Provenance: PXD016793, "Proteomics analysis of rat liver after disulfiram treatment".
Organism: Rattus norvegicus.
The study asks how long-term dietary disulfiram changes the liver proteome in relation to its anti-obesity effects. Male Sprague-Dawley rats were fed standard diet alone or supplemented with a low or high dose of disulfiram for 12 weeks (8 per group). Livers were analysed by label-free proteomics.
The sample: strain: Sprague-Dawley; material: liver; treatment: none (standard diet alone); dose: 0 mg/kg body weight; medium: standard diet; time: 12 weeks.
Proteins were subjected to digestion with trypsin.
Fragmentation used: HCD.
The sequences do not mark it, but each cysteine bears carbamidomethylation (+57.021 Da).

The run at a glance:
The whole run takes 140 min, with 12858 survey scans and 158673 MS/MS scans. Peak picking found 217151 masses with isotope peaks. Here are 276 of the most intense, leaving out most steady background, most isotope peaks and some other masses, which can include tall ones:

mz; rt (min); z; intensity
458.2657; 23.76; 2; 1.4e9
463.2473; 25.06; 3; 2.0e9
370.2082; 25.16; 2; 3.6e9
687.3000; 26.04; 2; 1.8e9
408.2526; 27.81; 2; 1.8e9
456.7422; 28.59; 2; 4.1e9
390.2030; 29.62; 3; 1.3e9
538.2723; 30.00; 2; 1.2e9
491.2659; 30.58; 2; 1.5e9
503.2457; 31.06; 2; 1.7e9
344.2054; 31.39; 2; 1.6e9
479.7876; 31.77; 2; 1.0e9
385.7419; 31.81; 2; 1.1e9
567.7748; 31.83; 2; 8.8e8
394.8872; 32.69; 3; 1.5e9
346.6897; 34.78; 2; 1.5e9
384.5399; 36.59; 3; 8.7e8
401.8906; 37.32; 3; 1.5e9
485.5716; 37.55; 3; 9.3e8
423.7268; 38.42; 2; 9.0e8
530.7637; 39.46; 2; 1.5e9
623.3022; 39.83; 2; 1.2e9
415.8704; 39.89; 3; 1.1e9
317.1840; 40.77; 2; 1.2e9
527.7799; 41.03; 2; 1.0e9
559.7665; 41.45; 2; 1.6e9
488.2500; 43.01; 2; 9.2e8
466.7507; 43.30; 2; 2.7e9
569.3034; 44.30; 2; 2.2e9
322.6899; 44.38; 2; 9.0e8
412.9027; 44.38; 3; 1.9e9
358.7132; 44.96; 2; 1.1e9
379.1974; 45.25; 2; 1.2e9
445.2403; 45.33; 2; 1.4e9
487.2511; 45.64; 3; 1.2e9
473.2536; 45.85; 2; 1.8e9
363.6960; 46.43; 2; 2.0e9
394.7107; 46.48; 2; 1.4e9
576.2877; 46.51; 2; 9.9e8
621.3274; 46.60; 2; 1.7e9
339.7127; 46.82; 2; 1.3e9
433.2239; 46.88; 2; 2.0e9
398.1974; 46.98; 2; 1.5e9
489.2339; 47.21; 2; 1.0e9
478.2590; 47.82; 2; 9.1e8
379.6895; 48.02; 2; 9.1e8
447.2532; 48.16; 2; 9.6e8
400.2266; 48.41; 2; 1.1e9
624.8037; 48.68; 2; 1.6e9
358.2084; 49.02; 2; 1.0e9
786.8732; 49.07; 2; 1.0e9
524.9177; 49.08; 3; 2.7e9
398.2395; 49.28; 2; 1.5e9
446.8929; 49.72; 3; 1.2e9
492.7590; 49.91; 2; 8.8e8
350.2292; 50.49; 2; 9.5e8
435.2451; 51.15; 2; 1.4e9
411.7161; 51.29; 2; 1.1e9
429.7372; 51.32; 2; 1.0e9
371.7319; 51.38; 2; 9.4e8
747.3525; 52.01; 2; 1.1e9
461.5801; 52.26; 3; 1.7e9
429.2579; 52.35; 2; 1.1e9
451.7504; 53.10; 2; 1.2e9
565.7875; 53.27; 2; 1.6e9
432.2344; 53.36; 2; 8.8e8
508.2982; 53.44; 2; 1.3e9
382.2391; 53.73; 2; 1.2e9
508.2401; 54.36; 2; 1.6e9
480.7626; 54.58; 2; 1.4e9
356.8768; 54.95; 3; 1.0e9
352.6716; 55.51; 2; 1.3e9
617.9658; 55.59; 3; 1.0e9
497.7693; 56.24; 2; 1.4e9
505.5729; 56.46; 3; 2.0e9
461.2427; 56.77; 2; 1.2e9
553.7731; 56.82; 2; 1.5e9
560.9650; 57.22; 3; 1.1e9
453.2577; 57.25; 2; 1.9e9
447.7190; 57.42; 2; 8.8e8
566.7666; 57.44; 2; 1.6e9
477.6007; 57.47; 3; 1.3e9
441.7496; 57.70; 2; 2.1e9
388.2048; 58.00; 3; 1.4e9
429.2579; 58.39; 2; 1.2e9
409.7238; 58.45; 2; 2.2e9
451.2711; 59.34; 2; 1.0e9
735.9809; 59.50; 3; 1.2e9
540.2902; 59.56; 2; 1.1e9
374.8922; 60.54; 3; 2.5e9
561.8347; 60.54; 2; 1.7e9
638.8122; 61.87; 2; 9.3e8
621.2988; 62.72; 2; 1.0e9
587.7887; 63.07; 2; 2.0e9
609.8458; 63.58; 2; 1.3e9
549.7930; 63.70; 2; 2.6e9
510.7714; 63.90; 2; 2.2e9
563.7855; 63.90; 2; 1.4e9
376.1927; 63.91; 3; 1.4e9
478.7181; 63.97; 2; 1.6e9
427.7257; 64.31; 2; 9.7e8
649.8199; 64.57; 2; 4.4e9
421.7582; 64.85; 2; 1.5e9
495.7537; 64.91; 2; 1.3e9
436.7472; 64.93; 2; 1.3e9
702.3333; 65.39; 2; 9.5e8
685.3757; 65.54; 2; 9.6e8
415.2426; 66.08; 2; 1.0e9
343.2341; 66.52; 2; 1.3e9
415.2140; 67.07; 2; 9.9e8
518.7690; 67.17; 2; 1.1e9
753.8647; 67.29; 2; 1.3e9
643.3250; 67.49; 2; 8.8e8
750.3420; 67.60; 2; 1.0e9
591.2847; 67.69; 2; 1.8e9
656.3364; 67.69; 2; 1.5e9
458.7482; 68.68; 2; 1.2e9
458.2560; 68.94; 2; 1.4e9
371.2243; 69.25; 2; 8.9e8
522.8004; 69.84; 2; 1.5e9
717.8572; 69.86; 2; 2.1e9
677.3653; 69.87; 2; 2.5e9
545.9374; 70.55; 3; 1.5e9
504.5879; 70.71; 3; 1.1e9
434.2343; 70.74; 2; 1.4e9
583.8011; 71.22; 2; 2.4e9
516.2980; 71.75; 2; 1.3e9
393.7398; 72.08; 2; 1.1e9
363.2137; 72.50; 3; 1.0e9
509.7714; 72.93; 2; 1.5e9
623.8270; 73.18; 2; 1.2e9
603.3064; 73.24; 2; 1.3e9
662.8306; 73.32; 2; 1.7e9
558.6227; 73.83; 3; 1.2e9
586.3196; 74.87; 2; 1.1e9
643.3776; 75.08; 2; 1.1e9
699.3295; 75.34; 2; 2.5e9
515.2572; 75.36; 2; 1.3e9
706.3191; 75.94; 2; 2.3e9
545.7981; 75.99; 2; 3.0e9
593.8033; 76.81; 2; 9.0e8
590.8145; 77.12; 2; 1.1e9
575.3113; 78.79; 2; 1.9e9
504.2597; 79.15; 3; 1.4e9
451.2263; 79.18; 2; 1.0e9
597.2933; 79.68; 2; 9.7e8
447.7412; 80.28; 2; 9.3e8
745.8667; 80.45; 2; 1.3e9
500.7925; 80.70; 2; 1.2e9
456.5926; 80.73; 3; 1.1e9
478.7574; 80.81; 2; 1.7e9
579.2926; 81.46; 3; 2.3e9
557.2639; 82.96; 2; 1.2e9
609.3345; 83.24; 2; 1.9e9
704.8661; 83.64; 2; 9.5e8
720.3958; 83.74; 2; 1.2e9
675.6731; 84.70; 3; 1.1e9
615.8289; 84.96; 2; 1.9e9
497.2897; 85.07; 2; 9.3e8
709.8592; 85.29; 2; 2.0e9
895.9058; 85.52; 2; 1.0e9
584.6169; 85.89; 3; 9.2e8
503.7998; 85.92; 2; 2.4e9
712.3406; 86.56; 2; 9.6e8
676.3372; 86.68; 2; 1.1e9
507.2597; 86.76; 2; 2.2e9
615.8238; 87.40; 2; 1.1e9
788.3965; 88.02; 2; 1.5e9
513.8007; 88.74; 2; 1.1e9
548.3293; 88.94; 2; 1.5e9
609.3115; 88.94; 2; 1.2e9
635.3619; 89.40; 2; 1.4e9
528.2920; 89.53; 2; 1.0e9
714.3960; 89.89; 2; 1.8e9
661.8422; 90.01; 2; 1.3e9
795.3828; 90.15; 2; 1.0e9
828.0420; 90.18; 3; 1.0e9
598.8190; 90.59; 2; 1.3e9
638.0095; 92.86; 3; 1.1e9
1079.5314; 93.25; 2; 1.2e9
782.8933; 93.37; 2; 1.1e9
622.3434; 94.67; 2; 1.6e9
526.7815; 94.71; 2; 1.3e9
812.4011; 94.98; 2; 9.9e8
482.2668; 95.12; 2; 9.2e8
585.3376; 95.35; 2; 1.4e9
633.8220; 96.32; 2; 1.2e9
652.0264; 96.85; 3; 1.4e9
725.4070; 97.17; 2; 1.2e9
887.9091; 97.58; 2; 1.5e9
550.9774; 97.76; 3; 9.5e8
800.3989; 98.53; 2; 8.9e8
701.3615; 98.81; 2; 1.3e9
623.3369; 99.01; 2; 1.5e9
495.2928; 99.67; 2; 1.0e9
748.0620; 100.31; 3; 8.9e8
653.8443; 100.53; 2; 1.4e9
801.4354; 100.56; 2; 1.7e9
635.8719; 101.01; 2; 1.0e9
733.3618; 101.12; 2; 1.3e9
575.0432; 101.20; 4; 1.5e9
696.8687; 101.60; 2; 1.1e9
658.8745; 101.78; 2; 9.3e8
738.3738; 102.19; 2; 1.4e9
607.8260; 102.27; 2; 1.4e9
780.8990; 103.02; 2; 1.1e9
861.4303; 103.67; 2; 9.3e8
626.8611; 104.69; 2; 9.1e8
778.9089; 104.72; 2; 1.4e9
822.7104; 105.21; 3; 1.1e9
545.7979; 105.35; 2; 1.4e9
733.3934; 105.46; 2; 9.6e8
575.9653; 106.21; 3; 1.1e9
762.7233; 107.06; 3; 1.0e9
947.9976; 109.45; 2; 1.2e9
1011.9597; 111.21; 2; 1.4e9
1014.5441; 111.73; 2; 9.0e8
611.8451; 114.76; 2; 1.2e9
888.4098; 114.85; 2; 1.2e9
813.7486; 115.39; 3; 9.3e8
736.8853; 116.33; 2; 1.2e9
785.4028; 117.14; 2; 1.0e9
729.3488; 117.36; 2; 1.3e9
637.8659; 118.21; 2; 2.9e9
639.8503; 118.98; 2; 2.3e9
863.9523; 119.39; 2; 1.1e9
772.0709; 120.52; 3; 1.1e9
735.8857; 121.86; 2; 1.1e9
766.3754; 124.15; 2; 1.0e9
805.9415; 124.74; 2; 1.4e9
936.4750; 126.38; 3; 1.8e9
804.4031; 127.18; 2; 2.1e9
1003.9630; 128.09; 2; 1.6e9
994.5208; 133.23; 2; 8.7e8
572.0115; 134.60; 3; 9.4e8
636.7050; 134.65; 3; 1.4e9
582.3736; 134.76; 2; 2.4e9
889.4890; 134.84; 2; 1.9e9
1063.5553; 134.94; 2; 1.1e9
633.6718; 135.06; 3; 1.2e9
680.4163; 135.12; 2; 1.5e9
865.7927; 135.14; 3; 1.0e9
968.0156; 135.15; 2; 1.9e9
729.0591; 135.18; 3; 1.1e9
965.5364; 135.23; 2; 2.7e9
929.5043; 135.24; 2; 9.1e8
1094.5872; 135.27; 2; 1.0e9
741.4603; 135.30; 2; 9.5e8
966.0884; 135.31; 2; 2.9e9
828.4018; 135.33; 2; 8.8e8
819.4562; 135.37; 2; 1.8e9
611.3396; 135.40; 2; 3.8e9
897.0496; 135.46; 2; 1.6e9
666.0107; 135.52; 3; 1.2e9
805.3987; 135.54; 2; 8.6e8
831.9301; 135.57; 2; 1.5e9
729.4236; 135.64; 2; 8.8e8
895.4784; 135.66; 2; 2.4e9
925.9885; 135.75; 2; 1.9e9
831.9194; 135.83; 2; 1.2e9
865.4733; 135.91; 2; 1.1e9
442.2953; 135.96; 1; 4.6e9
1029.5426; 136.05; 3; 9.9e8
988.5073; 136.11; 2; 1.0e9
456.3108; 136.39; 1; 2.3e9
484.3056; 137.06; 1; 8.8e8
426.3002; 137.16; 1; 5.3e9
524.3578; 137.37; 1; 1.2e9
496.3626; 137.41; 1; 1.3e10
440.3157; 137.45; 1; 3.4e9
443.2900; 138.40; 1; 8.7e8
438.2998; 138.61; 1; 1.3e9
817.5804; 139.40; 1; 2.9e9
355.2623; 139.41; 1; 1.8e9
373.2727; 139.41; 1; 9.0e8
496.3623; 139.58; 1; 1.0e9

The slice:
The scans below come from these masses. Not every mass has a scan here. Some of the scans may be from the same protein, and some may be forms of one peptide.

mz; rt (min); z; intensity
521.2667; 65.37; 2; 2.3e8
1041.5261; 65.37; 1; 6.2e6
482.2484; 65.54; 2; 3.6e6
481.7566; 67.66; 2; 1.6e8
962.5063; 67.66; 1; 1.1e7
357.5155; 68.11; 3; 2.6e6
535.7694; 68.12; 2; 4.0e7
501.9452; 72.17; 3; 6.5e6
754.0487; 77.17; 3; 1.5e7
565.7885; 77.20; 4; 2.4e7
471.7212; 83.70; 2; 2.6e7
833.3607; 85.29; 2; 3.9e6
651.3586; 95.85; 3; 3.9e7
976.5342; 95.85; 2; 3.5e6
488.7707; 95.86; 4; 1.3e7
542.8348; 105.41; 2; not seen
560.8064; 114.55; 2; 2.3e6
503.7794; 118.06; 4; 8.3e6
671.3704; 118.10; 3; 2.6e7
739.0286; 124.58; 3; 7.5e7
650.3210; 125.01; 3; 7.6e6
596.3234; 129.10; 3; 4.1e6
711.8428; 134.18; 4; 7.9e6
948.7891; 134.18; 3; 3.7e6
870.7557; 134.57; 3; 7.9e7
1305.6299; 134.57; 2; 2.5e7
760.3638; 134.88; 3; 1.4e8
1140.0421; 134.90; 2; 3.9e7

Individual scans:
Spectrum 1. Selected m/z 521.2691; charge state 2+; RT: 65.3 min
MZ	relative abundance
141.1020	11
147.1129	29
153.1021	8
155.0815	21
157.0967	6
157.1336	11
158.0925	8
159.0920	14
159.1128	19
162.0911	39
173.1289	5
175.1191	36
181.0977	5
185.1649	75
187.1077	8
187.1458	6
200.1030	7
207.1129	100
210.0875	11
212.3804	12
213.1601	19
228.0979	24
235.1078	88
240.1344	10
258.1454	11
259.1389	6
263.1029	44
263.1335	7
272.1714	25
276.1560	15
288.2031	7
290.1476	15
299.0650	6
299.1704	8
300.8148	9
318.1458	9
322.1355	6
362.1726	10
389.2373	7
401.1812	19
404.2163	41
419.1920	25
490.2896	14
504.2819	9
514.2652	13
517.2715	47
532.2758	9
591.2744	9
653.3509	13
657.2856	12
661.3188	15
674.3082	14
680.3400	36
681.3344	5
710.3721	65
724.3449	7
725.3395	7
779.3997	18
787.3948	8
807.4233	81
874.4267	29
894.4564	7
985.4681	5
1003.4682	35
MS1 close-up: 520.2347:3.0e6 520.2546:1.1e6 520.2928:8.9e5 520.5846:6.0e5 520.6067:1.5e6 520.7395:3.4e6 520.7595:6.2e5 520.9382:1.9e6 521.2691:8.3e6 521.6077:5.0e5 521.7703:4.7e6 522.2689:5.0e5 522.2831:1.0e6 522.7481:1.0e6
Proposed sequence: FSPGYTIEK
Confidence: 0.99
From: a variant or close relative of UDP-glucuronosyltransferase 2B15 (Ugt2b15, P36511)
Interpreted peaks: 147.11: y1, 276.16: y2, 389.24: y3, 490.29: y4, 653.35: y5, 710.37: y6, 807.42: y7, 404.22: y7^2, 894.46: y8, 235.11: b2, 258.15: y2-18, 207.11: a2, 318.15: internal-PGY, 419.19: internal-PGYT, 532.28: internal-PGYTI, 661.32: internal-PGYTIE

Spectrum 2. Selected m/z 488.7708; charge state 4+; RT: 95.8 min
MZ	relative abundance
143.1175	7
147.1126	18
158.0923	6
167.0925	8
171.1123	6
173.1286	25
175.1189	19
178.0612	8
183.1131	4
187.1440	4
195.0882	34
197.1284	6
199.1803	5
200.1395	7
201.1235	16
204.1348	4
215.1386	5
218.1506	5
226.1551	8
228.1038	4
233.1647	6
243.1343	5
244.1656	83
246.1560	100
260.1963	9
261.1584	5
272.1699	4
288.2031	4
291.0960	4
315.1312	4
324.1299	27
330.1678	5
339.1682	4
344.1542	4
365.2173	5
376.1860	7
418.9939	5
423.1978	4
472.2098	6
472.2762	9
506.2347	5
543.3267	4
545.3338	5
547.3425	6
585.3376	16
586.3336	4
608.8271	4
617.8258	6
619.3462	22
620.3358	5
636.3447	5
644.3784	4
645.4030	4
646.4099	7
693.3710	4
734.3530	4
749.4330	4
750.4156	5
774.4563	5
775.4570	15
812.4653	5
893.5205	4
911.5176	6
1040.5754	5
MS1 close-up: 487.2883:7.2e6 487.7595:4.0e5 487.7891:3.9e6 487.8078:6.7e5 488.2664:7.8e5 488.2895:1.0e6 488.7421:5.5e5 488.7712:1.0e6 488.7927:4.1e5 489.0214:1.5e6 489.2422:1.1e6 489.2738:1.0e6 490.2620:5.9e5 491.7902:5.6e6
Proposed sequence: GHEVTVLRPSASVFLDPK
Confidence: 0.99
From: a variant or close relative of UDP-glucuronosyltransferase 2B15 (Ugt2b15, P36511)
Interpreted peaks: 147.11: y1, 244.17: y2, 472.28: y4, 619.35: y5, 195.09: b2, 324.13: b3, 423.20: b4, 617.83: b12^2, 226.16: y2-18, 506.23: b5-18, 167.09: a2, 330.17: internal-EVT, 376.19: internal-FLD

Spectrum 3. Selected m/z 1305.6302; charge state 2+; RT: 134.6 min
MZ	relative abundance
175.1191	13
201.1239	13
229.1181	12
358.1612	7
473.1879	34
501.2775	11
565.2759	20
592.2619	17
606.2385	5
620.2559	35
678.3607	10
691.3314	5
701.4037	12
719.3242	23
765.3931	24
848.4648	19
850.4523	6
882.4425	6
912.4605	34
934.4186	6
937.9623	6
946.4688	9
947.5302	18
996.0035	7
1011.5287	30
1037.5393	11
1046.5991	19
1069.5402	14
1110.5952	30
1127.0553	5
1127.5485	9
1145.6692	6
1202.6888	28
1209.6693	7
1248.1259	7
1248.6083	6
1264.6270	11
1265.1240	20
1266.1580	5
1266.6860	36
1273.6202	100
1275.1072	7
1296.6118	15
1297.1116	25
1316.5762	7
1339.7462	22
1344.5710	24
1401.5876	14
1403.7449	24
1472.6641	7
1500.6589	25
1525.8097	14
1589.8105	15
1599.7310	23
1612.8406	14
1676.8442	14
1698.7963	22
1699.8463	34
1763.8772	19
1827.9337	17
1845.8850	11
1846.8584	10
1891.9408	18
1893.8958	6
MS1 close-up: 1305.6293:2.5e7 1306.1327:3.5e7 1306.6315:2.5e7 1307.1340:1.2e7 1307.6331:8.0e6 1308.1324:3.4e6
Proposed sequence: DIEDFVQSSGEHGVVVFSLGSM(ox)VR
Confidence: 0.99
From: UDP-glucuronosyltransferase 2B15 (Ugt2b15, P36511)
Interpreted peaks: 175.12: y1, 565.28: y5, 678.36: y6, 765.39: y7, 912.46: y8, 1011.53: y9, 1110.60: y10, 1209.67: y11, 1266.69: y12, 1403.74: y13, 1589.81: y15, 1676.84: y16, 1763.88: y17, 882.44: y17^2, 1891.94: y18, 946.47: y18^2, 996.00: y19^2, 1069.54: y20^2, 1127.06: y21^2, 1248.13: y23^2, 229.12: b2, 358.16: b3, 473.19: b4, 620.26: b5, 719.32: b6, 934.42: b8, 1344.57: b12, 1401.59: b13, 1500.66: b14, 1599.73: b15, 1698.80: b16, 501.28: y5-64, 848.46: y8-64, 947.53: y9-64, 1046.60: y10-64, 1145.67: y11-64, 1202.69: y12-64, 1339.75: y13-64, 1525.81: y15-64, 1612.84: y16-64, 1827.93: y18-64, 937.96: y18-17^2, 1037.54: y20-64^2, 201.12: a2, 592.26: a5, 691.33: a6, 1316.58: a12, 1472.66: a14, 1297.11: prec-17^2, 1127.55: y21^2 iso1

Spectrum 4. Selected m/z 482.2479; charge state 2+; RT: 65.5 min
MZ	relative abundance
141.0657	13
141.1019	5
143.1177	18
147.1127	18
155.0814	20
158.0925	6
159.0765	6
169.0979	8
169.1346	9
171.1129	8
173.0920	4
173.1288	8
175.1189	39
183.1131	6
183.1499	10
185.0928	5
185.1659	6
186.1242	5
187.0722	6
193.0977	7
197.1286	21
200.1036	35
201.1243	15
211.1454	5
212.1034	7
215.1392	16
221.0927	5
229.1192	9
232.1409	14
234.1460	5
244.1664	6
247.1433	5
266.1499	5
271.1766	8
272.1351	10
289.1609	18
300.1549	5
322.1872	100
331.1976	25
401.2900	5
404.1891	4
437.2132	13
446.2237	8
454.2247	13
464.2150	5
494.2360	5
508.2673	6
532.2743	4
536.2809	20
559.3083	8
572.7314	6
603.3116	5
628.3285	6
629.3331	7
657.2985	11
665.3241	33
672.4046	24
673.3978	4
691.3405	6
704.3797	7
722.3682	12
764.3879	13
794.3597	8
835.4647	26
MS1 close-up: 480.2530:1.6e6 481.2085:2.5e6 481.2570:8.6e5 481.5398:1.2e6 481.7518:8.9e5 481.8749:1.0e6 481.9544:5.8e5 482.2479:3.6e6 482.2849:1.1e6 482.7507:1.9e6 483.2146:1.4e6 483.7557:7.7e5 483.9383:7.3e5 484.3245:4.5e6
Proposed sequence: GAAVEVN(deam)FR
Confidence: 0.99
From: UDP-glucuronosyltransferase 2B15 (Ugt2b15, P36511)
Interpreted peaks: 175.12: y1, 322.19: y2, 437.21: y3, 536.28: y4, 665.32: y5, 764.39: y6, 200.10: b3, 158.09: y1-17, 300.15: internal-AVE

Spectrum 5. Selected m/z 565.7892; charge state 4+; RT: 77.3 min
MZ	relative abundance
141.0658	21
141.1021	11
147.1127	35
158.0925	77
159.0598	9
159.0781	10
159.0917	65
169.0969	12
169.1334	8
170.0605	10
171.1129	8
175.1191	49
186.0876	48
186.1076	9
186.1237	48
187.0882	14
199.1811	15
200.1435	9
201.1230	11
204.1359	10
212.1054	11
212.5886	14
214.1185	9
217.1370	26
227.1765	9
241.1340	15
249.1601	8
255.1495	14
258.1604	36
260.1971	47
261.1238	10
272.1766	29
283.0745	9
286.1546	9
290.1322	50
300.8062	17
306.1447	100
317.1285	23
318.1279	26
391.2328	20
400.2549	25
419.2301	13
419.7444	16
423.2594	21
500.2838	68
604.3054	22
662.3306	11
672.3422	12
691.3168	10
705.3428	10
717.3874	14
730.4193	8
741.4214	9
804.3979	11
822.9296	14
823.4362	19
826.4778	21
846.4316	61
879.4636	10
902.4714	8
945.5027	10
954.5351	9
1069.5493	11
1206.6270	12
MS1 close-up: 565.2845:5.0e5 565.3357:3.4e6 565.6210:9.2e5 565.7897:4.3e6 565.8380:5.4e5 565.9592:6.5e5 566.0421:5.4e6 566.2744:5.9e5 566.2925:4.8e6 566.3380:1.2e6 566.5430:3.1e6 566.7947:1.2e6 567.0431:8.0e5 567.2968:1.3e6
Proposed sequence: NAMWLSTIHHDQPTKPLDR
Confidence: 0.99
From: UDP-glucuronosyltransferase 2B15 (Ugt2b15, P36511)
Interpreted peaks: 175.12: y1, 500.28: y4, 826.48: y7, 954.54: y8, 1069.55: y9, 1206.63: y10, 672.34: y11^2, 822.93: y14^2, 879.46: y15^2, 186.09: b2, 317.13: b3, 158.09: a2, 159.09: immonium W, 823.44: y14^2 iso1

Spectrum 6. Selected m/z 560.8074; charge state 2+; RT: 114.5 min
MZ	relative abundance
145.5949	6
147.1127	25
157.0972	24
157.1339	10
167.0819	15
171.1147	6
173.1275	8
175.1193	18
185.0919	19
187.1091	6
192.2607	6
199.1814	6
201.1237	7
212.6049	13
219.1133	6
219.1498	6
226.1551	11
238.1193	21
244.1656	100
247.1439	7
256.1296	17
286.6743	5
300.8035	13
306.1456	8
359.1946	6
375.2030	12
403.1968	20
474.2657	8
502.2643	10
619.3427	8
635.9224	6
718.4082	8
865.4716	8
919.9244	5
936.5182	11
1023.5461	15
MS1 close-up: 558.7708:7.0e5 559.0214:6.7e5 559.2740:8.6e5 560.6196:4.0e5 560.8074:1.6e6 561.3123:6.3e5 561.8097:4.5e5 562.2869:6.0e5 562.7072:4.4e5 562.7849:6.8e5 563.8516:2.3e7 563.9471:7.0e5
Proposed sequence: PSAFVFLDPK
Confidence: 0.99
From: UDP-glucuronosyltransferase 2B15 (Ugt2b15, P36511)
Interpreted peaks: 147.11: y1, 244.17: y2, 359.19: y3, 619.34: y5, 718.41: y6, 865.47: y7, 936.52: y8, 1023.55: y9, 185.09: b2, 256.13: b3, 403.20: b4, 502.26: b5, 226.16: y2-18, 167.08: b2-18, 238.12: b3-18, 157.10: a2, 375.20: a4, 219.11: internal-AF, 219.15: internal-FV-28, 247.14: internal-FV, 306.15: internal-SAF

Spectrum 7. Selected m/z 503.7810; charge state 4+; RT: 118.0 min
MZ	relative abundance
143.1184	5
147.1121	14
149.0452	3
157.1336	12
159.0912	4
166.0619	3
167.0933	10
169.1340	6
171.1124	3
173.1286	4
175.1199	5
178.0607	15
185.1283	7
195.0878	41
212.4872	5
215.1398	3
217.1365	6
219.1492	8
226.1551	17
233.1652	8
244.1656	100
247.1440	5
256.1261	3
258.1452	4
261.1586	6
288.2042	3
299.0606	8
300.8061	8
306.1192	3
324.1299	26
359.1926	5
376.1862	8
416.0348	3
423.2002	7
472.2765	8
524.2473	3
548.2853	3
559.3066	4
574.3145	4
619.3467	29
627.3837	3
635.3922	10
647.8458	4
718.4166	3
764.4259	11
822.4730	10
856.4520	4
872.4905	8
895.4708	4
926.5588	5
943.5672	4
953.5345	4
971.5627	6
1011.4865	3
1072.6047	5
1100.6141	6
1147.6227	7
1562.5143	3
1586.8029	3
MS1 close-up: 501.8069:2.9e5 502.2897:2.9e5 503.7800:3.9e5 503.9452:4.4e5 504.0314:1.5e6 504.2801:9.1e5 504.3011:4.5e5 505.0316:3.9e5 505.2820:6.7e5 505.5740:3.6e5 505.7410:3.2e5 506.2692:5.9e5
Relative to scan 6, the neutral mass is about 891.49 Da heavier. Shared peaks include that scan's y1, y2, y3, y5 and y6. Shifted by that mass: that scan's b3 to 1147.62 (b11 here).
Proposed sequence: GHEVTVLRPSAFVFLDPK
Confidence: 0.99
From: UDP-glucuronosyltransferase 2B15 (Ugt2b15, P36511)
Interpreted peaks: 147.11: y1, 244.17: y2, 359.19: y3, 472.28: y4, 619.35: y5, 718.42: y6, 195.09: b2, 324.13: b3, 423.20: b4, 524.25: b5, 1147.62: b11, 574.31: b11^2, 647.85: b12^2, 226.16: y2-18, 306.12: b3-18, 167.09: a2, 219.15: internal-FV-28, 233.17: internal-FL-28, 247.14: internal-FV, 261.16: internal-FL, 376.19: internal-FLD

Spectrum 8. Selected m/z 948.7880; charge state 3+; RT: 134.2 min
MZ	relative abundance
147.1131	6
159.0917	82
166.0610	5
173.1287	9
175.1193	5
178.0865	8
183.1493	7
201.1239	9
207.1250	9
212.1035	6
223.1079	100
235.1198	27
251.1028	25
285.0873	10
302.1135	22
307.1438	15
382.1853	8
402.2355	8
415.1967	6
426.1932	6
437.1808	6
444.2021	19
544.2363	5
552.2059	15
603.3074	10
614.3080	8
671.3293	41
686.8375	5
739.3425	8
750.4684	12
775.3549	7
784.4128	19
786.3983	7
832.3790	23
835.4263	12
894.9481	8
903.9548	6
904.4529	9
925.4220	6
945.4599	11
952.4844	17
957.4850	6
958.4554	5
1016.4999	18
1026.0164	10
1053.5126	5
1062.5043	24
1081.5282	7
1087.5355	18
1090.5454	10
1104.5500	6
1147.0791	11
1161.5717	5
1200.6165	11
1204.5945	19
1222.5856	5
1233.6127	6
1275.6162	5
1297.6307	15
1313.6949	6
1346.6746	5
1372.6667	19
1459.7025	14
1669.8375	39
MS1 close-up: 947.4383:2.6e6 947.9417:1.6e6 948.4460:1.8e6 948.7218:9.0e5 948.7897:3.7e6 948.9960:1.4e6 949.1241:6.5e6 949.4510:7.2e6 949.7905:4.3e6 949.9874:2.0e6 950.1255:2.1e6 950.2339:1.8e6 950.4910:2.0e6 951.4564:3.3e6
Proposed sequence: SYWDLEFPHPISPNVDYIGGLHCK
Confidence: 0.99
From: UDP-glucuronosyltransferase 2B15 (Ugt2b15, P36511)
Interpreted peaks: 147.11: y1, 307.14: y2, 444.20: y3, 614.31: y5, 671.33: y6, 784.41: y7, 1062.50: y9, 1161.57: y10, 1275.62: y11, 1372.67: y12, 686.84: y12^2, 1459.70: y13, 1669.84: y15, 835.43: y15^2, 903.95: y16^2, 952.48: y17^2, 1026.02: y18^2, 1090.55: y19^2, 1147.08: y20^2, 1204.59: y21^2, 1297.63: y22^2, 251.10: b2, 437.18: b3, 552.21: b4, 426.19: y3-18, 894.95: y16-18^2, 1081.53: y19-18^2, 223.11: a2, 173.13: internal-IS-28, 201.12: internal-IS, 207.13: internal-PH-28, 212.10: internal-PN, 235.12: internal-PH, 302.11: internal-WD, 382.19: internal-FPH, 415.20: internal-WDL, 159.09: immonium W, 904.45: y16^2 iso1

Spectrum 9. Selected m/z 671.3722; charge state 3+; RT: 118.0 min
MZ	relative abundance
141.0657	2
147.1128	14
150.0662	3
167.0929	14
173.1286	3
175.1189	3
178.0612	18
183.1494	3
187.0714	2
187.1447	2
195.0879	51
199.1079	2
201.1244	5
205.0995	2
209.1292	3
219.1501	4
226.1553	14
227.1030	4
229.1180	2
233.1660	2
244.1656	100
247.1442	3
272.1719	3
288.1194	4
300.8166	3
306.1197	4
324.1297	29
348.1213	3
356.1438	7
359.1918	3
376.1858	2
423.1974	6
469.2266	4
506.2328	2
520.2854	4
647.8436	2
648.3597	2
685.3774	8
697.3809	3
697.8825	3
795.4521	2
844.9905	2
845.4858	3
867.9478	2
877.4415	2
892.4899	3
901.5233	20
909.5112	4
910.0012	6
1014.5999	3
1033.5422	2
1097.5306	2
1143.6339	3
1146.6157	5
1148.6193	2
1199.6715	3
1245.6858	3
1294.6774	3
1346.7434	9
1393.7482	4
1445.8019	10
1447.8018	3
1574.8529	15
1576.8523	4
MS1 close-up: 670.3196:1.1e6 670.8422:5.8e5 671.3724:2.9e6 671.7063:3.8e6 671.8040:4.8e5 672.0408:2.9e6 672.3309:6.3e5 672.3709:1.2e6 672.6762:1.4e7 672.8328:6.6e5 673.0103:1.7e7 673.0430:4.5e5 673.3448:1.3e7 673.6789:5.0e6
The same neutral mass as scan 7, at another charge and at about the same time. Shared peaks include scan 7's b2, b3, b4, b12^2, y1, y2 and y3.
Proposed sequence: GHEVTVLRPSAFVFLDPK
Confidence: 0.99
From: UDP-glucuronosyltransferase 2B15 (Ugt2b15, P36511)
Interpreted peaks: 147.11: y1, 244.17: y2, 359.19: y3, 795.45: y14^2, 844.99: y15^2, 909.51: y16^2, 195.09: b2, 324.13: b3, 423.20: b4, 892.49: b8, 1294.68: b12, 647.84: b12^2, 1393.75: b13, 697.38: b13^2, 226.16: y2-18, 306.12: b3-18, 506.23: b5-18, 167.09: a2, 173.13: internal-VT-28, 201.12: internal-VT, 219.15: internal-FV-28, 229.12: internal-EV, 247.14: internal-FV, 376.19: internal-FLD, 697.88: b13^2 iso1, 845.49: y15^2 iso1

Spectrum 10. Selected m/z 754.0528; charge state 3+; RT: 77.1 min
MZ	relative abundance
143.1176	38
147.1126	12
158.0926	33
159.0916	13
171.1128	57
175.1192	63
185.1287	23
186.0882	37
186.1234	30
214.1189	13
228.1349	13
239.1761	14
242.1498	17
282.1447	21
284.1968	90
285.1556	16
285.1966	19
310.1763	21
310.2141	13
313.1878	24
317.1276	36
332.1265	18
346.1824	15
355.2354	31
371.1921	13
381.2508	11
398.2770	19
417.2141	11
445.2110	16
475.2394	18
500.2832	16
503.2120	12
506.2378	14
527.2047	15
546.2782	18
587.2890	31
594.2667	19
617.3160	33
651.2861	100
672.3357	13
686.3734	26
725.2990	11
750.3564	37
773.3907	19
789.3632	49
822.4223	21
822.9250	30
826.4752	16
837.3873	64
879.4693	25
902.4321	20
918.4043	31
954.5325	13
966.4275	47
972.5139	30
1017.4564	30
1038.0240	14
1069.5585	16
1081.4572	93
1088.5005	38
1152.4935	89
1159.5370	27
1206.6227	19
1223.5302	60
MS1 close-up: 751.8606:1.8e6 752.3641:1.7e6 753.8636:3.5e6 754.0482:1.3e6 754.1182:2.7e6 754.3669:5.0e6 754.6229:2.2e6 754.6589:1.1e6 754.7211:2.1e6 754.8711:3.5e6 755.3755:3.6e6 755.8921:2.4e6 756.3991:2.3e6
Same neutral mass as scan 5, at another charge and at about the same time. Shared peaks include that scan's y4, y7, y8, y9, y10, y11^2, y14^2 and y15^2.
Proposed sequence: NAMWLSTIHHDQPTKPLDR
Confidence: 0.90
From: UDP-glucuronosyltransferase 2B15 (Ugt2b15, P36511)
Interpreted peaks: 175.12: y1, 500.28: y4, 826.48: y7, 954.53: y8, 1069.56: y9, 1206.62: y10, 672.34: y11^2, 822.93: y14^2, 879.47: y15^2, 972.51: y16^2, 1038.02: y17^2, 186.09: b2, 317.13: b3, 503.21: b4, 587.29: b10-18^2, 158.09: a2, 159.09: immonium W
Likely also present: GILAADESVGTM(ox)GNR (2+), giving 171.11: b2, 284.20: b3, 346.18: y3, 355.24: b4, 594.27: y5, 651.29: y6, 750.36: y7, 837.39: y8, 966.43: y9, 1081.46: y10, 1152.49: y11, 1223.53: y12

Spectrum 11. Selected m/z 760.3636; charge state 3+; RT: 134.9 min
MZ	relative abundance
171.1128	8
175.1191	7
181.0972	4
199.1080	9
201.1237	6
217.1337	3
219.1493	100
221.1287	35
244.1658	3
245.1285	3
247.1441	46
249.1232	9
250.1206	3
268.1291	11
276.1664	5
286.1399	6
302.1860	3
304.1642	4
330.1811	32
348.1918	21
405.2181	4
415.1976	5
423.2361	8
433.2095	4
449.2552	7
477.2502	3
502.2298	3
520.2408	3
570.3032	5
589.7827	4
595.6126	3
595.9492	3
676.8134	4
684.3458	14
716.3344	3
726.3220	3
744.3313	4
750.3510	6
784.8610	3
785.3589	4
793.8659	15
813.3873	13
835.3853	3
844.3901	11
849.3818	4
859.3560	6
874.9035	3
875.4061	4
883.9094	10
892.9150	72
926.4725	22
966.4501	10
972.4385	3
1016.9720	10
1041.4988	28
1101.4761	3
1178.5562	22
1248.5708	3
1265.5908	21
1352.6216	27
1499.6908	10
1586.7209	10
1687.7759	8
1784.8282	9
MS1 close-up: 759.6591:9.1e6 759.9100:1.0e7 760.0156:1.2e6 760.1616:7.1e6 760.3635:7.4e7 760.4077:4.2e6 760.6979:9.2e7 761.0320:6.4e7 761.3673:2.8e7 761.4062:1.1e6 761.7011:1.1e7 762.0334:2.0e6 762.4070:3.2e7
Proposed sequence: FVTFPTSFSSHDLENFFTR
Confidence: 0.99
From: UDP-glucuronosyltransferase 2B15 (Ugt2b15, P36511)
Interpreted peaks: 175.12: y1, 276.17: y2, 423.24: y3, 570.30: y4, 684.35: y5, 813.39: y6, 926.47: y7, 1041.50: y8, 1178.56: y9, 589.78: y9^2, 1265.59: y10, 1352.62: y11, 676.81: y11^2, 1499.69: y12, 750.35: y12^2, 1586.72: y13, 793.87: y13^2, 1687.78: y14, 844.39: y14^2, 1784.83: y15, 892.92: y15^2, 966.45: y16^2, 1016.97: y17^2, 247.14: b2, 348.19: b3, 1248.57: y10-17, 784.86: y13-18^2, 785.36: y13-17^2, 835.39: y14-18^2, 883.91: y15-18^2, 330.18: b3-18, 477.25: b4-18, 219.15: a2, 171.11: internal-PT-28, 181.10: internal-PT-18, 199.11: internal-PT, 201.12: internal-VT, 217.13: internal-FP-28, 221.13: internal-TF-28, 245.13: internal-FP, 249.12: internal-TF, 268.13: internal-PTS-18, 286.14: internal-PTS, 433.21: internal-FPTS, 520.24: internal-PTSFS

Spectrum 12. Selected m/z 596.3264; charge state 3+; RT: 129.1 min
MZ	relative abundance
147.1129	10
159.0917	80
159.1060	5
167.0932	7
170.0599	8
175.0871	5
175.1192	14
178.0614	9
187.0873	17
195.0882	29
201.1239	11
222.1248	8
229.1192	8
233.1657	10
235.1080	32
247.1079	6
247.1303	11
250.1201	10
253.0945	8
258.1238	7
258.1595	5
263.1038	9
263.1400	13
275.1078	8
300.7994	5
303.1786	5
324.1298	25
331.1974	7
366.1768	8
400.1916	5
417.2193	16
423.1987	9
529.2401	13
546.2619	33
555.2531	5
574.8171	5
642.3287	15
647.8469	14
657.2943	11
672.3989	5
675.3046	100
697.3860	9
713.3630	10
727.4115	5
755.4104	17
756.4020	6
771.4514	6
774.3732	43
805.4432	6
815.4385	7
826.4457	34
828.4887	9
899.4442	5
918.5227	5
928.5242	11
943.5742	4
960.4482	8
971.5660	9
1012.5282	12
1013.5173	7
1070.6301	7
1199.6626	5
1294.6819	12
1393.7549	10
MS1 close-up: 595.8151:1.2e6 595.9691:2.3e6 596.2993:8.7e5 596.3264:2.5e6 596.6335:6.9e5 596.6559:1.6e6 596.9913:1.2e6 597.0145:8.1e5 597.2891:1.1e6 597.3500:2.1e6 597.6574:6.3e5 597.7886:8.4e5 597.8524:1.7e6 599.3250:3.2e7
Against scan 9, the neutral mass is about 225.14 Da lighter. Recurring here: that scan's b2, b3, b4, b12, b12^2, b13 and b13^2.
Proposed sequence: GHEVTVLRPSAFVFLD
Confidence: 0.65
From: UDP-glucuronosyltransferase 2B15 (Ugt2b15, P36511), if the peptide is right
Interpreted peaks: 247.13: y2, 195.09: b2, 324.13: b3, 423.20: b4, 1294.68: b12, 647.85: b12^2, 1393.75: b13, 697.39: b13^2, 229.12: y2-18, 167.09: a2

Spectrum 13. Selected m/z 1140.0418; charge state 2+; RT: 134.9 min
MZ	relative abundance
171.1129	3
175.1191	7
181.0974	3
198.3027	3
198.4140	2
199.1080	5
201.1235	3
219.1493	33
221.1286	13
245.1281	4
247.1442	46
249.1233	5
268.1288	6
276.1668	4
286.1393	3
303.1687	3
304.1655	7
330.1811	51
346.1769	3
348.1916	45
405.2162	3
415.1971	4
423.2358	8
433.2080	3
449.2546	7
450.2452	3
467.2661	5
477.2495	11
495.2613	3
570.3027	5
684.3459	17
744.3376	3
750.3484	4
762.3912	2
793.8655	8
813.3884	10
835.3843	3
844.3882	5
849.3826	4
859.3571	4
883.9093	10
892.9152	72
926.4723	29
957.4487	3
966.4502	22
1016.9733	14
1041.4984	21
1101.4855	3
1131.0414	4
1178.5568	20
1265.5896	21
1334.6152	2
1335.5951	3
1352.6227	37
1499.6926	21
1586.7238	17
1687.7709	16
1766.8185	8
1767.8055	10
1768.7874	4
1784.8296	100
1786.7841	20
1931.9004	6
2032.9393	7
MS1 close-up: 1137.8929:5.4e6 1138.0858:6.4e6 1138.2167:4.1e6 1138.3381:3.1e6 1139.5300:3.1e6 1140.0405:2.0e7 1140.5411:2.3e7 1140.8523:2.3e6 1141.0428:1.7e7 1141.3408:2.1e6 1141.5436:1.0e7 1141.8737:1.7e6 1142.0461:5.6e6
The same neutral mass as scan 11, at another charge and at about the same time. Recurring here: that scan's y13, y13^2, y14, y14^2, y15, y15^2, y16^2 and y17^2.
Proposed sequence: FVTFPTSFSSHDLENFFTR
Confidence: 0.99
From: UDP-glucuronosyltransferase 2B15 (Ugt2b15, P36511)
Interpreted peaks: 175.12: y1, 276.17: y2, 423.24: y3, 570.30: y4, 684.35: y5, 813.39: y6, 926.47: y7, 1041.50: y8, 1178.56: y9, 1265.59: y10, 1352.62: y11, 1499.69: y12, 750.35: y12^2, 1586.72: y13, 793.87: y13^2, 1687.77: y14, 844.39: y14^2, 1784.83: y15, 892.92: y15^2, 1931.90: y16, 966.45: y16^2, 2032.94: y17, 1016.97: y17^2, 247.14: b2, 348.19: b3, 495.26: b4, 1334.62: y11-18, 835.38: y14-18^2, 1766.82: y15-18, 1767.81: y15-17, 883.91: y15-18^2, 957.45: y16-18^2, 330.18: b3-18, 477.25: b4-18, 1335.60: b12-18, 219.15: a2, 467.27: a4, 1131.04: prec-18^2, 171.11: internal-PT-28, 181.10: internal-PT-18, 199.11: internal-PT, 201.12: internal-VT, 221.13: internal-TF-28, 245.13: internal-FP, 249.12: internal-TF, 268.13: internal-PTS-18, 286.14: internal-PTS, 346.18: internal-TFP, 433.21: internal-FPTS

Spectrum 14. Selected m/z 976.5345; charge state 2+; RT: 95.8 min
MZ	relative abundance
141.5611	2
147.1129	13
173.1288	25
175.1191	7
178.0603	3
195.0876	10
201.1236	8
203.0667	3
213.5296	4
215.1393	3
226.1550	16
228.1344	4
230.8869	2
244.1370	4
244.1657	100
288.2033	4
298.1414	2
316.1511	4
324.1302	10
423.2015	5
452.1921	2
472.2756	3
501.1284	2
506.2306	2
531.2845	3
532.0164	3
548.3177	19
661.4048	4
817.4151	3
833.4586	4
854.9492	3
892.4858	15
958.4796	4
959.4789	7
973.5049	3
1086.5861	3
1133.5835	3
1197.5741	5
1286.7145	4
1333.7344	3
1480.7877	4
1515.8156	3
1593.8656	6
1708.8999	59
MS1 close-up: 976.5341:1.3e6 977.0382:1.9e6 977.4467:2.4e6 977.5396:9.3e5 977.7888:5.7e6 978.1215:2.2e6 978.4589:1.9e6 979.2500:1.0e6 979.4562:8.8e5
The same neutral mass as scan 2, at another charge and at about the same time. Shared peaks include scan 2's b2, b3, b4, y1, y2 and y4.
Proposed sequence: GHEVTVLRPSASVFLDPK
Confidence: 0.99
From: a variant or close relative of UDP-glucuronosyltransferase 2B15 (Ugt2b15, P36511)
Interpreted peaks: 147.11: y1, 244.17: y2, 472.28: y4, 195.09: b2, 324.13: b3, 423.20: b4, 1333.73: b13, 1480.79: b14, 1593.87: b15, 1708.90: b16, 854.95: b16^2, 226.16: y2-18, 506.23: b5-18
Likely also present: SLDSAETYSQHAQSLDGTM(ox)GSSIPLYR (3+), giving 175.12: y1, 201.12: b2, 316.15: b3, 548.32: y4, 661.40: y5, 892.49: y8

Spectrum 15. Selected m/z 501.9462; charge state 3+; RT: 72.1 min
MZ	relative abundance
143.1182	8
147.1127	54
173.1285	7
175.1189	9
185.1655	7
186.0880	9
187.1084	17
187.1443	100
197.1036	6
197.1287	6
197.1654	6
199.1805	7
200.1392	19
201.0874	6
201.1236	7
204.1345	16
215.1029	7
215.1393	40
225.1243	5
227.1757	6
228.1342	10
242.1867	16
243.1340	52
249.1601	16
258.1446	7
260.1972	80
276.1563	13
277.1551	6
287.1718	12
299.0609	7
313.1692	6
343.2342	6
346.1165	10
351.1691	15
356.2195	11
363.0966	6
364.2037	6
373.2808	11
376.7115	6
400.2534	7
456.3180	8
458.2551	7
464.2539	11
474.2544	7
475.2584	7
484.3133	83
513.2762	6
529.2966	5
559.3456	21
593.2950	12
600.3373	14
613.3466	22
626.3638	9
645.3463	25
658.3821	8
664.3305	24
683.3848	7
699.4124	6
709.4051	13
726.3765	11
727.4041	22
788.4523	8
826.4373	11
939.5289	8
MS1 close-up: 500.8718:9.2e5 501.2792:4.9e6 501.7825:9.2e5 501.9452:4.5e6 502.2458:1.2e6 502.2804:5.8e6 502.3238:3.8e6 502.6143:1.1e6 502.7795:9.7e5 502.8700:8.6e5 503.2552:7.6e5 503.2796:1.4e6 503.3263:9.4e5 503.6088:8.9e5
Proposed sequence: TLGRPTTLAEIM(ox)GK
Confidence: 0.99
From: UDP-glucuronosyltransferase 2B15 (Ugt2b15, P36511)
Interpreted peaks: 147.11: y1, 204.13: y2, 351.17: y3, 464.25: y4, 593.30: y5, 664.33: y6, 645.35: y12^2, 215.14: b2, 626.36: b6, 727.40: b7, 364.20: b7^2, 187.11: y2-17, 287.17: y3-64, 400.25: y4-64, 529.30: y5-64, 600.34: y6-64, 613.35: y12-64^2, 197.13: b2-18, 709.41: b7-18, 187.14: a2, 699.41: a7

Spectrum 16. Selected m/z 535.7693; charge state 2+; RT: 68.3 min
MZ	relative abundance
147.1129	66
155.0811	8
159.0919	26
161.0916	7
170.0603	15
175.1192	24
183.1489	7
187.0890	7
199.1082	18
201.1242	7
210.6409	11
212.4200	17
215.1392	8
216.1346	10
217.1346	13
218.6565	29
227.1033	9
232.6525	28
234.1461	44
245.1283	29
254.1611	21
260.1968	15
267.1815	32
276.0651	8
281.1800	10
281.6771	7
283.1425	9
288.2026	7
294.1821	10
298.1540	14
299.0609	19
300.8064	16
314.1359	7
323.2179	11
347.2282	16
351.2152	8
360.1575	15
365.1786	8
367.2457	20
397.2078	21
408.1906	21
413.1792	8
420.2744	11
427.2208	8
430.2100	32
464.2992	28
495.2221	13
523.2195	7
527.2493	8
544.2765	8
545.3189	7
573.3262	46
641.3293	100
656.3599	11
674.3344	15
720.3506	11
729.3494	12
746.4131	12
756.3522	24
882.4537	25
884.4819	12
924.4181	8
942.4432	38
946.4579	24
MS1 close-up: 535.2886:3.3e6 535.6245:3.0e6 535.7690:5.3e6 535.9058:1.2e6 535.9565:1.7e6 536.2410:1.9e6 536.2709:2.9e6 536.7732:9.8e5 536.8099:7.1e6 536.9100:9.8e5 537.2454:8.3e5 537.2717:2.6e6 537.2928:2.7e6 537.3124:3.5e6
Proposed sequence: KWDPFYSK
Confidence: 0.99
From: UDP-glucuronosyltransferase 2B15 (Ugt2b15, P36511)
Interpreted peaks: 147.11: y1, 234.15: y2, 397.21: y3, 544.28: y4, 641.33: y5, 756.35: y6, 942.44: y7, 430.21: b3, 674.33: b5, 924.42: b7, 216.13: y2-18, 298.15: b2-17, 413.18: b3-17, 527.25: prec-17^2, 360.16: internal-DPF, 408.19: internal-PFY, 495.22: internal-PFYS, 523.22: internal-DPFY, 159.09: immonium W
Likely also present: LPRPPPPEM(ox)PESLK (3+), giving 260.20: y2, 347.23: y3, 367.25: b3, 464.30: b4, 573.33: y5, 946.46: y8

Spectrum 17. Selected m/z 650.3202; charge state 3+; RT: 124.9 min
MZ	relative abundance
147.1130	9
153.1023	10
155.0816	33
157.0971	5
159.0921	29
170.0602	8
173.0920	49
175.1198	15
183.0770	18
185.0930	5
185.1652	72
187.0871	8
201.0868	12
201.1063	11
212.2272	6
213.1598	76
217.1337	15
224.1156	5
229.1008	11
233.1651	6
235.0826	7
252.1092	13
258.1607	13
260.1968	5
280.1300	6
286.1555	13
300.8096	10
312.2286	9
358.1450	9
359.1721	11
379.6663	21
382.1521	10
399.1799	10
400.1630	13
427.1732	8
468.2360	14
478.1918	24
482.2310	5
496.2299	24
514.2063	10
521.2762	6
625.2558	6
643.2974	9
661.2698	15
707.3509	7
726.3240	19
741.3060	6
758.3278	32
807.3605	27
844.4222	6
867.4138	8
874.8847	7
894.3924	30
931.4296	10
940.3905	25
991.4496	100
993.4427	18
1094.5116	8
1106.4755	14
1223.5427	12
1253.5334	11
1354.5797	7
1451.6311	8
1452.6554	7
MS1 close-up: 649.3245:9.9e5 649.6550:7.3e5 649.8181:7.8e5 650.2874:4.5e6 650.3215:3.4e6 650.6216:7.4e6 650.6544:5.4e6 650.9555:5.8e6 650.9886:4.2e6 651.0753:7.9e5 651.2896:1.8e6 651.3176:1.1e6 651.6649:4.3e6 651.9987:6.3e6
Proposed sequence: VLVWPMEYSHWM(ox)NIK
Confidence: 0.80
Lower-ranked matches: VLVWPMEYSHWM(ox)NLK (0.15)
The sequence fits with Ile and with Leu.
From: UDP-glucuronosyltransferase 2B15 (Ugt2b15, P36511)
Interpreted peaks, taking the likeliest candidate: 147.11: y1, 260.20: y2, 521.28: y4, 707.35: y5, 844.42: y6, 931.43: y7, 1094.51: y8, 1223.54: y9, 1354.58: y10, 1451.63: y11, 726.32: y11^2, 213.16: b2, 312.23: b3, 185.17: a2, 358.15: internal-PME, 159.09: immonium W

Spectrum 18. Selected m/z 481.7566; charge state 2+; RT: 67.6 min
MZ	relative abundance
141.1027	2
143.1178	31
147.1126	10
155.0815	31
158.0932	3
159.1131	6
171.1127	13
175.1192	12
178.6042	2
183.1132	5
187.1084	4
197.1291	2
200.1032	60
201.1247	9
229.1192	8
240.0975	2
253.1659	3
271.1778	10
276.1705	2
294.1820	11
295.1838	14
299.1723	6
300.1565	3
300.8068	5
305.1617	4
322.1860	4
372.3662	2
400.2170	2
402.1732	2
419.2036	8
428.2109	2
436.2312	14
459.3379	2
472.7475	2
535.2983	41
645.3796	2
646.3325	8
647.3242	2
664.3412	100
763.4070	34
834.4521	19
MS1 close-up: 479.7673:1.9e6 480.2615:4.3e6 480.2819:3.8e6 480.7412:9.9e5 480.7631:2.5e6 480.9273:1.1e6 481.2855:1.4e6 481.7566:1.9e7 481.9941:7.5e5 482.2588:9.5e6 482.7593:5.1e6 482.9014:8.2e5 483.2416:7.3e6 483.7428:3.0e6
Compared with scan 4, this peptide measures about 0.98 Da lighter. The peaks in common include scan 4's b3, y1 and y2. Shifted by that mass: that scan's y3 to 436.23, y4 to 535.30, y5 to 664.34, y6 to 763.41.
Proposed sequence: GAAVEVNFR
Confidence: 0.99
From: UDP-glucuronosyltransferase 2B15 (Ugt2b15, P36511)
Interpreted peaks: 175.12: y1, 322.19: y2, 436.23: y3, 535.30: y4, 664.34: y5, 763.41: y6, 834.45: y7, 200.10: b3, 299.17: b4, 428.21: b5, 158.09: y1-17, 305.16: y2-17, 419.20: y3-17, 646.33: y5-18, 647.32: y5-17, 271.18: a4, 400.22: a5, 472.75: prec-18^2, 143.12: internal-AV-28, 171.11: internal-AV, 201.12: internal-VE-28, 229.12: internal-VE, 300.16: internal-AVE

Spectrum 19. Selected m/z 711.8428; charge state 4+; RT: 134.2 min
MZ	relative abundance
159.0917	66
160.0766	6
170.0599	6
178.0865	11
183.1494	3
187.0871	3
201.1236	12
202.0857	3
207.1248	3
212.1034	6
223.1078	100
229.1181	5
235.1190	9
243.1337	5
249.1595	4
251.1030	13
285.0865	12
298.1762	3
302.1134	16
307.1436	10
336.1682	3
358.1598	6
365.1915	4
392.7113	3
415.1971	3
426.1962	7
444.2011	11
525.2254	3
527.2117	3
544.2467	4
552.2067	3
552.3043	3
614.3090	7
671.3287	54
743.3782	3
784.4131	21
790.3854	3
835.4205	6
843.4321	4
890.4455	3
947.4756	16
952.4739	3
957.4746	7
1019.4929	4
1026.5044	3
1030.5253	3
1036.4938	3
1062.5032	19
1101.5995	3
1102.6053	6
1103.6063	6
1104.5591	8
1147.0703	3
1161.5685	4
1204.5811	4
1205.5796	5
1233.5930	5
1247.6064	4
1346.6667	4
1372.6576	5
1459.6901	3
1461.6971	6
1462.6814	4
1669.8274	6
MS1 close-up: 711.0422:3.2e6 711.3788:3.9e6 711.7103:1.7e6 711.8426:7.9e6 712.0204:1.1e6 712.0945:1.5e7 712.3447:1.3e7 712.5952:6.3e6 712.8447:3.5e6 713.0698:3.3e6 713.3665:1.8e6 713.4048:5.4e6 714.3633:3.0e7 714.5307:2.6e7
Same neutral mass as scan 8, in a different charge state and at about the same time. The peaks in common include that scan's y10, y12, y13, y15, y15^2, y17^2, y20^2 and y21^2.
Proposed sequence: SYWDLEFPHPISPNVDYIGGLHCK
Confidence: 0.99
From: UDP-glucuronosyltransferase 2B15 (Ugt2b15, P36511)
Interpreted peaks: 307.14: y2, 444.20: y3, 614.31: y5, 671.33: y6, 336.17: y6^2, 784.41: y7, 392.71: y7^2, 947.48: y8, 1062.50: y9, 1161.57: y10, 1372.66: y12, 1459.69: y13, 1669.83: y15, 835.42: y15^2, 952.47: y17^2, 1147.07: y20^2, 1204.58: y21^2, 251.10: b2, 552.21: b4, 223.11: a2, 201.12: internal-IS, 207.12: internal-PH-28, 212.10: internal-PN, 229.12: internal-DL, 235.12: internal-PH, 243.13: internal-LE, 298.18: internal-PIS, 302.11: internal-WD, 358.16: internal-DLE, 365.19: internal-GGLH, 415.20: internal-WDL, 426.20: internal-PNVD, 159.09: immonium W

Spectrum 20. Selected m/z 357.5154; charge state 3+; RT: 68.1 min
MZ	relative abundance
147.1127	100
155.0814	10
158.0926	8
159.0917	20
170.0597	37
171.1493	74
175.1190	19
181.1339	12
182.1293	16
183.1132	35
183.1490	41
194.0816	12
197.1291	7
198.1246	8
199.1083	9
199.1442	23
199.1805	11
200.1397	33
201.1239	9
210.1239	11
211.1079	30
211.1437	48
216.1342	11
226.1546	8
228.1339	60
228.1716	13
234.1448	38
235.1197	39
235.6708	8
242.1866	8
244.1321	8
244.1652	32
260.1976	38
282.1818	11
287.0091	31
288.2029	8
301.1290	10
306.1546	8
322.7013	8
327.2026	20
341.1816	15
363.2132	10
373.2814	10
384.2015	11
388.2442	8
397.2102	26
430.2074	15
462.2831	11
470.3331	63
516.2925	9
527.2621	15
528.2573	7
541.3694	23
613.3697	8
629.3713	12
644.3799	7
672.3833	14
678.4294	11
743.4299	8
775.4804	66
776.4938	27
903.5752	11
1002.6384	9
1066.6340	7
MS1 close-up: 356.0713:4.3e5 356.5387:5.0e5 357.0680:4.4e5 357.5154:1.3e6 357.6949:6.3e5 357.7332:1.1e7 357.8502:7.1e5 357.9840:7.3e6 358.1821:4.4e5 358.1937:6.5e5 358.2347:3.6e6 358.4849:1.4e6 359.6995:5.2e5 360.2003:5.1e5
Same neutral mass as scan 16, in a different charge state and at about the same time. Shared peaks include scan 16's b3, y1, y2 and y3.
Proposed sequence: KWDPFYSK
Confidence: 0.98
From: UDP-glucuronosyltransferase 2B15 (Ugt2b15, P36511)
Interpreted peaks: 147.11: y1, 234.14: y2, 397.21: y3, 199.11: y3^2, 158.09: b2^2, 430.21: b3, 527.26: b4, 216.13: y2-18, 159.09: immonium W
Likely also present: VVQVVKPHAPLIK (4+), giving 199.14: b2, 260.20: y2, 327.20: b3, 373.28: y3, 470.33: y4, 541.37: y5, 678.43: y6, 775.48: y7, 903.58: y8

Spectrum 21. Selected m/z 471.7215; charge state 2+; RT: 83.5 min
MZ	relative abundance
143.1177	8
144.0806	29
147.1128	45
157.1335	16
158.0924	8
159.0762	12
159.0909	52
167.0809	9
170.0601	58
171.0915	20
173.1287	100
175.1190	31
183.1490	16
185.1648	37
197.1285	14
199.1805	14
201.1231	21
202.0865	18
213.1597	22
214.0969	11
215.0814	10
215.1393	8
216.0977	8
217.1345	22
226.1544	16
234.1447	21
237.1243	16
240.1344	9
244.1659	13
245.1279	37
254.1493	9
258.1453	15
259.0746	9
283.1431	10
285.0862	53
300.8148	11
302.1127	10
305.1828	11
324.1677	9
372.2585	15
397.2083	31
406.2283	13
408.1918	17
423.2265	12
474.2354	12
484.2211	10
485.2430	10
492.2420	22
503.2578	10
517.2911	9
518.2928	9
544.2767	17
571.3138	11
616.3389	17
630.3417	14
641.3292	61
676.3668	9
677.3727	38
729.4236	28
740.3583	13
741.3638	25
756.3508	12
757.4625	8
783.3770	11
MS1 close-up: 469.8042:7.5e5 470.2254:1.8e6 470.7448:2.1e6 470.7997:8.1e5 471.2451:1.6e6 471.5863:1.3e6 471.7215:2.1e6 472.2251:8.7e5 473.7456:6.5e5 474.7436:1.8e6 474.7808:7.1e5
Against scan 16, the neutral mass is about 128.10 Da lighter. The peaks in common include that scan's y1, y2, y3, y4, y5 and y6. Moved by the same mass: that scan's b3 to 302.11 (b2 here).
Proposed sequence: WDPFYSK
Confidence: 0.99
From: UDP-glucuronosyltransferase 2B15 (Ugt2b15, P36511)
Interpreted peaks: 147.11: y1, 234.14: y2, 397.21: y3, 544.28: y4, 641.33: y5, 756.35: y6, 302.11: b2, 159.09: immonium W

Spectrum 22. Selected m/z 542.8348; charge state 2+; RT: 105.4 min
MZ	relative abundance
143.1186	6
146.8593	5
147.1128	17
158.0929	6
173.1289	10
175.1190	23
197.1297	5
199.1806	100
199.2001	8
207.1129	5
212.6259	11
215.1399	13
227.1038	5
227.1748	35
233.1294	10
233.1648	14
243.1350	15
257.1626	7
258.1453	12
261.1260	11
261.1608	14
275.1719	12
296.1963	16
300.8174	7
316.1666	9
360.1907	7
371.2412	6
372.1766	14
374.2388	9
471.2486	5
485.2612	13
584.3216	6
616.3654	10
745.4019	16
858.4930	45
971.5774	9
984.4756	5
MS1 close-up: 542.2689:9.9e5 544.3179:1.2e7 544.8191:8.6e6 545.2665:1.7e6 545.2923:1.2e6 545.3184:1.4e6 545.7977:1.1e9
Proposed sequence: IILEELVQK
Confidence: 0.99
From: UDP-glucuronosyltransferase 2B15 (Ugt2b15, P36511)
Interpreted peaks: 147.11: y1, 275.17: y2, 374.24: y3, 616.37: y5, 745.40: y6, 858.49: y7, 971.58: y8, 227.17: b2, 257.16: y2-18, 258.15: y2-17, 199.18: a2, 215.14: internal-LE-28, 243.14: internal-LE, 372.18: internal-LEE, 485.26: internal-ILEE

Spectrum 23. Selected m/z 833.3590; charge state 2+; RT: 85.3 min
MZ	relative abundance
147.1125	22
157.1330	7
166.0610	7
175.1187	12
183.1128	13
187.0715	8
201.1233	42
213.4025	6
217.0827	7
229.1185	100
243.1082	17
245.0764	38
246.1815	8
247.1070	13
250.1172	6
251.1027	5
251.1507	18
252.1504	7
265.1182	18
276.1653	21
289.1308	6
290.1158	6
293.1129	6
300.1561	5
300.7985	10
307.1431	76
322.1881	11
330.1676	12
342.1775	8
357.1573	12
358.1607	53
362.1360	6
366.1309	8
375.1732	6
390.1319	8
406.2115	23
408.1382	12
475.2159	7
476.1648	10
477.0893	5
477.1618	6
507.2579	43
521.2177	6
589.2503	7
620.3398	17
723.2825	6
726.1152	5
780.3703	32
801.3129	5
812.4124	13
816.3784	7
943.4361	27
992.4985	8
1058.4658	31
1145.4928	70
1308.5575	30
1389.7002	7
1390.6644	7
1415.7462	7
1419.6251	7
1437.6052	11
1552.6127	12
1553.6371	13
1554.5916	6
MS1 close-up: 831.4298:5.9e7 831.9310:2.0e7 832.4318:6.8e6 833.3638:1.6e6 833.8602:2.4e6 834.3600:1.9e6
Proposed sequence: IDEYSDYCLTVCK
Confidence: 0.99
From: UDP-glucuronosyltransferase 2B15 (Ugt2b15, P36511)
Interpreted peaks: 147.11: y1, 307.14: y2, 406.21: y3, 507.26: y4, 620.34: y5, 780.37: y6, 943.44: y7, 1058.47: y8, 1145.49: y9, 1308.56: y10, 1437.61: y11, 1552.61: y12, 229.12: b2, 358.16: b3, 521.22: b4, 723.28: b6, 289.13: y2-18, 290.12: y2-17, 201.12: a2, 330.17: a3, 217.08: internal-DE-28, 245.08: internal-DE, 251.10: internal-YS, 265.12: internal-EY-28, 293.11: internal-EY, 366.13: internal-YSD, 390.13: internal-DEY-18, 408.14: internal-DEY

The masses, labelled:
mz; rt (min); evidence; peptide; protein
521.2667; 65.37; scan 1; FSPGYTIEK; a variant or close relative of Ugt2b15
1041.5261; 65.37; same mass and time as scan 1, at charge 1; FSPGYTIEK; a variant or close relative of Ugt2b15
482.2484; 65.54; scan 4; GAAVEVN(deam)FR; Ugt2b15
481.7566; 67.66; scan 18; GAAVEVNFR; Ugt2b15
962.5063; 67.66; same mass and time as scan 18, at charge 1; GAAVEVNFR; Ugt2b15
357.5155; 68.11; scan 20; KWDPFYSK; Ugt2b15
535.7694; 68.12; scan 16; KWDPFYSK; Ugt2b15
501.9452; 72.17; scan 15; TLGRPTTLAEIM(ox)GK; Ugt2b15
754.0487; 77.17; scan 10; NAMWLSTIHHDQPTKPLDR; Ugt2b15
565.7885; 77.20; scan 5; NAMWLSTIHHDQPTKPLDR; Ugt2b15
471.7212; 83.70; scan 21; WDPFYSK; Ugt2b15
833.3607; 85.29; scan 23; IDEYSDYCLTVCK; Ugt2b15
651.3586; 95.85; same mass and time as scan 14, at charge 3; GHEVTVLRPSASVFLDPK; a variant or close relative of Ugt2b15
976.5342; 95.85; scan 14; GHEVTVLRPSASVFLDPK; a variant or close relative of Ugt2b15
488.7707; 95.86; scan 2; GHEVTVLRPSASVFLDPK; a variant or close relative of Ugt2b15
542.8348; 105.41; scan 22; IILEELVQK; Ugt2b15
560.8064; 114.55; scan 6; PSAFVFLDPK; Ugt2b15
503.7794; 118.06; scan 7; GHEVTVLRPSAFVFLDPK; Ugt2b15
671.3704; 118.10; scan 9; GHEVTVLRPSAFVFLDPK; Ugt2b15
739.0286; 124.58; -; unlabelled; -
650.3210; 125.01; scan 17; VLVWPMEYSHWM(ox)NIK (I or L uncertain); Ugt2b15
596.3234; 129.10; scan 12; GHEVTVLRPSAFVFLD (uncertain); Ugt2b15, if the peptide is right
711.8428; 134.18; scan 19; SYWDLEFPHPISPNVDYIGGLHCK; Ugt2b15
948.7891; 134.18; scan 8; SYWDLEFPHPISPNVDYIGGLHCK; Ugt2b15
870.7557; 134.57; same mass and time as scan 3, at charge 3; DIEDFVQSSGEHGVVVFSLGSM(ox)VR; Ugt2b15
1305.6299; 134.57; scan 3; DIEDFVQSSGEHGVVVFSLGSM(ox)VR; Ugt2b15
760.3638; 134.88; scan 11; FVTFPTSFSSHDLENFFTR; Ugt2b15
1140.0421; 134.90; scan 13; FVTFPTSFSSHDLENFFTR; Ugt2b15

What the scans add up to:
- Scans 1, 2, 3, 4, 5, 6, 7, 8, 9, 10, 11, 13, 14, 15, 16, 17, 18, 19, 20, 21, 22 and 23: 15 peptides of UDP-glucuronosyltransferase 2B15 (Ugt2b15, P36511) or of its close relatives. Scan 12 may belong here too.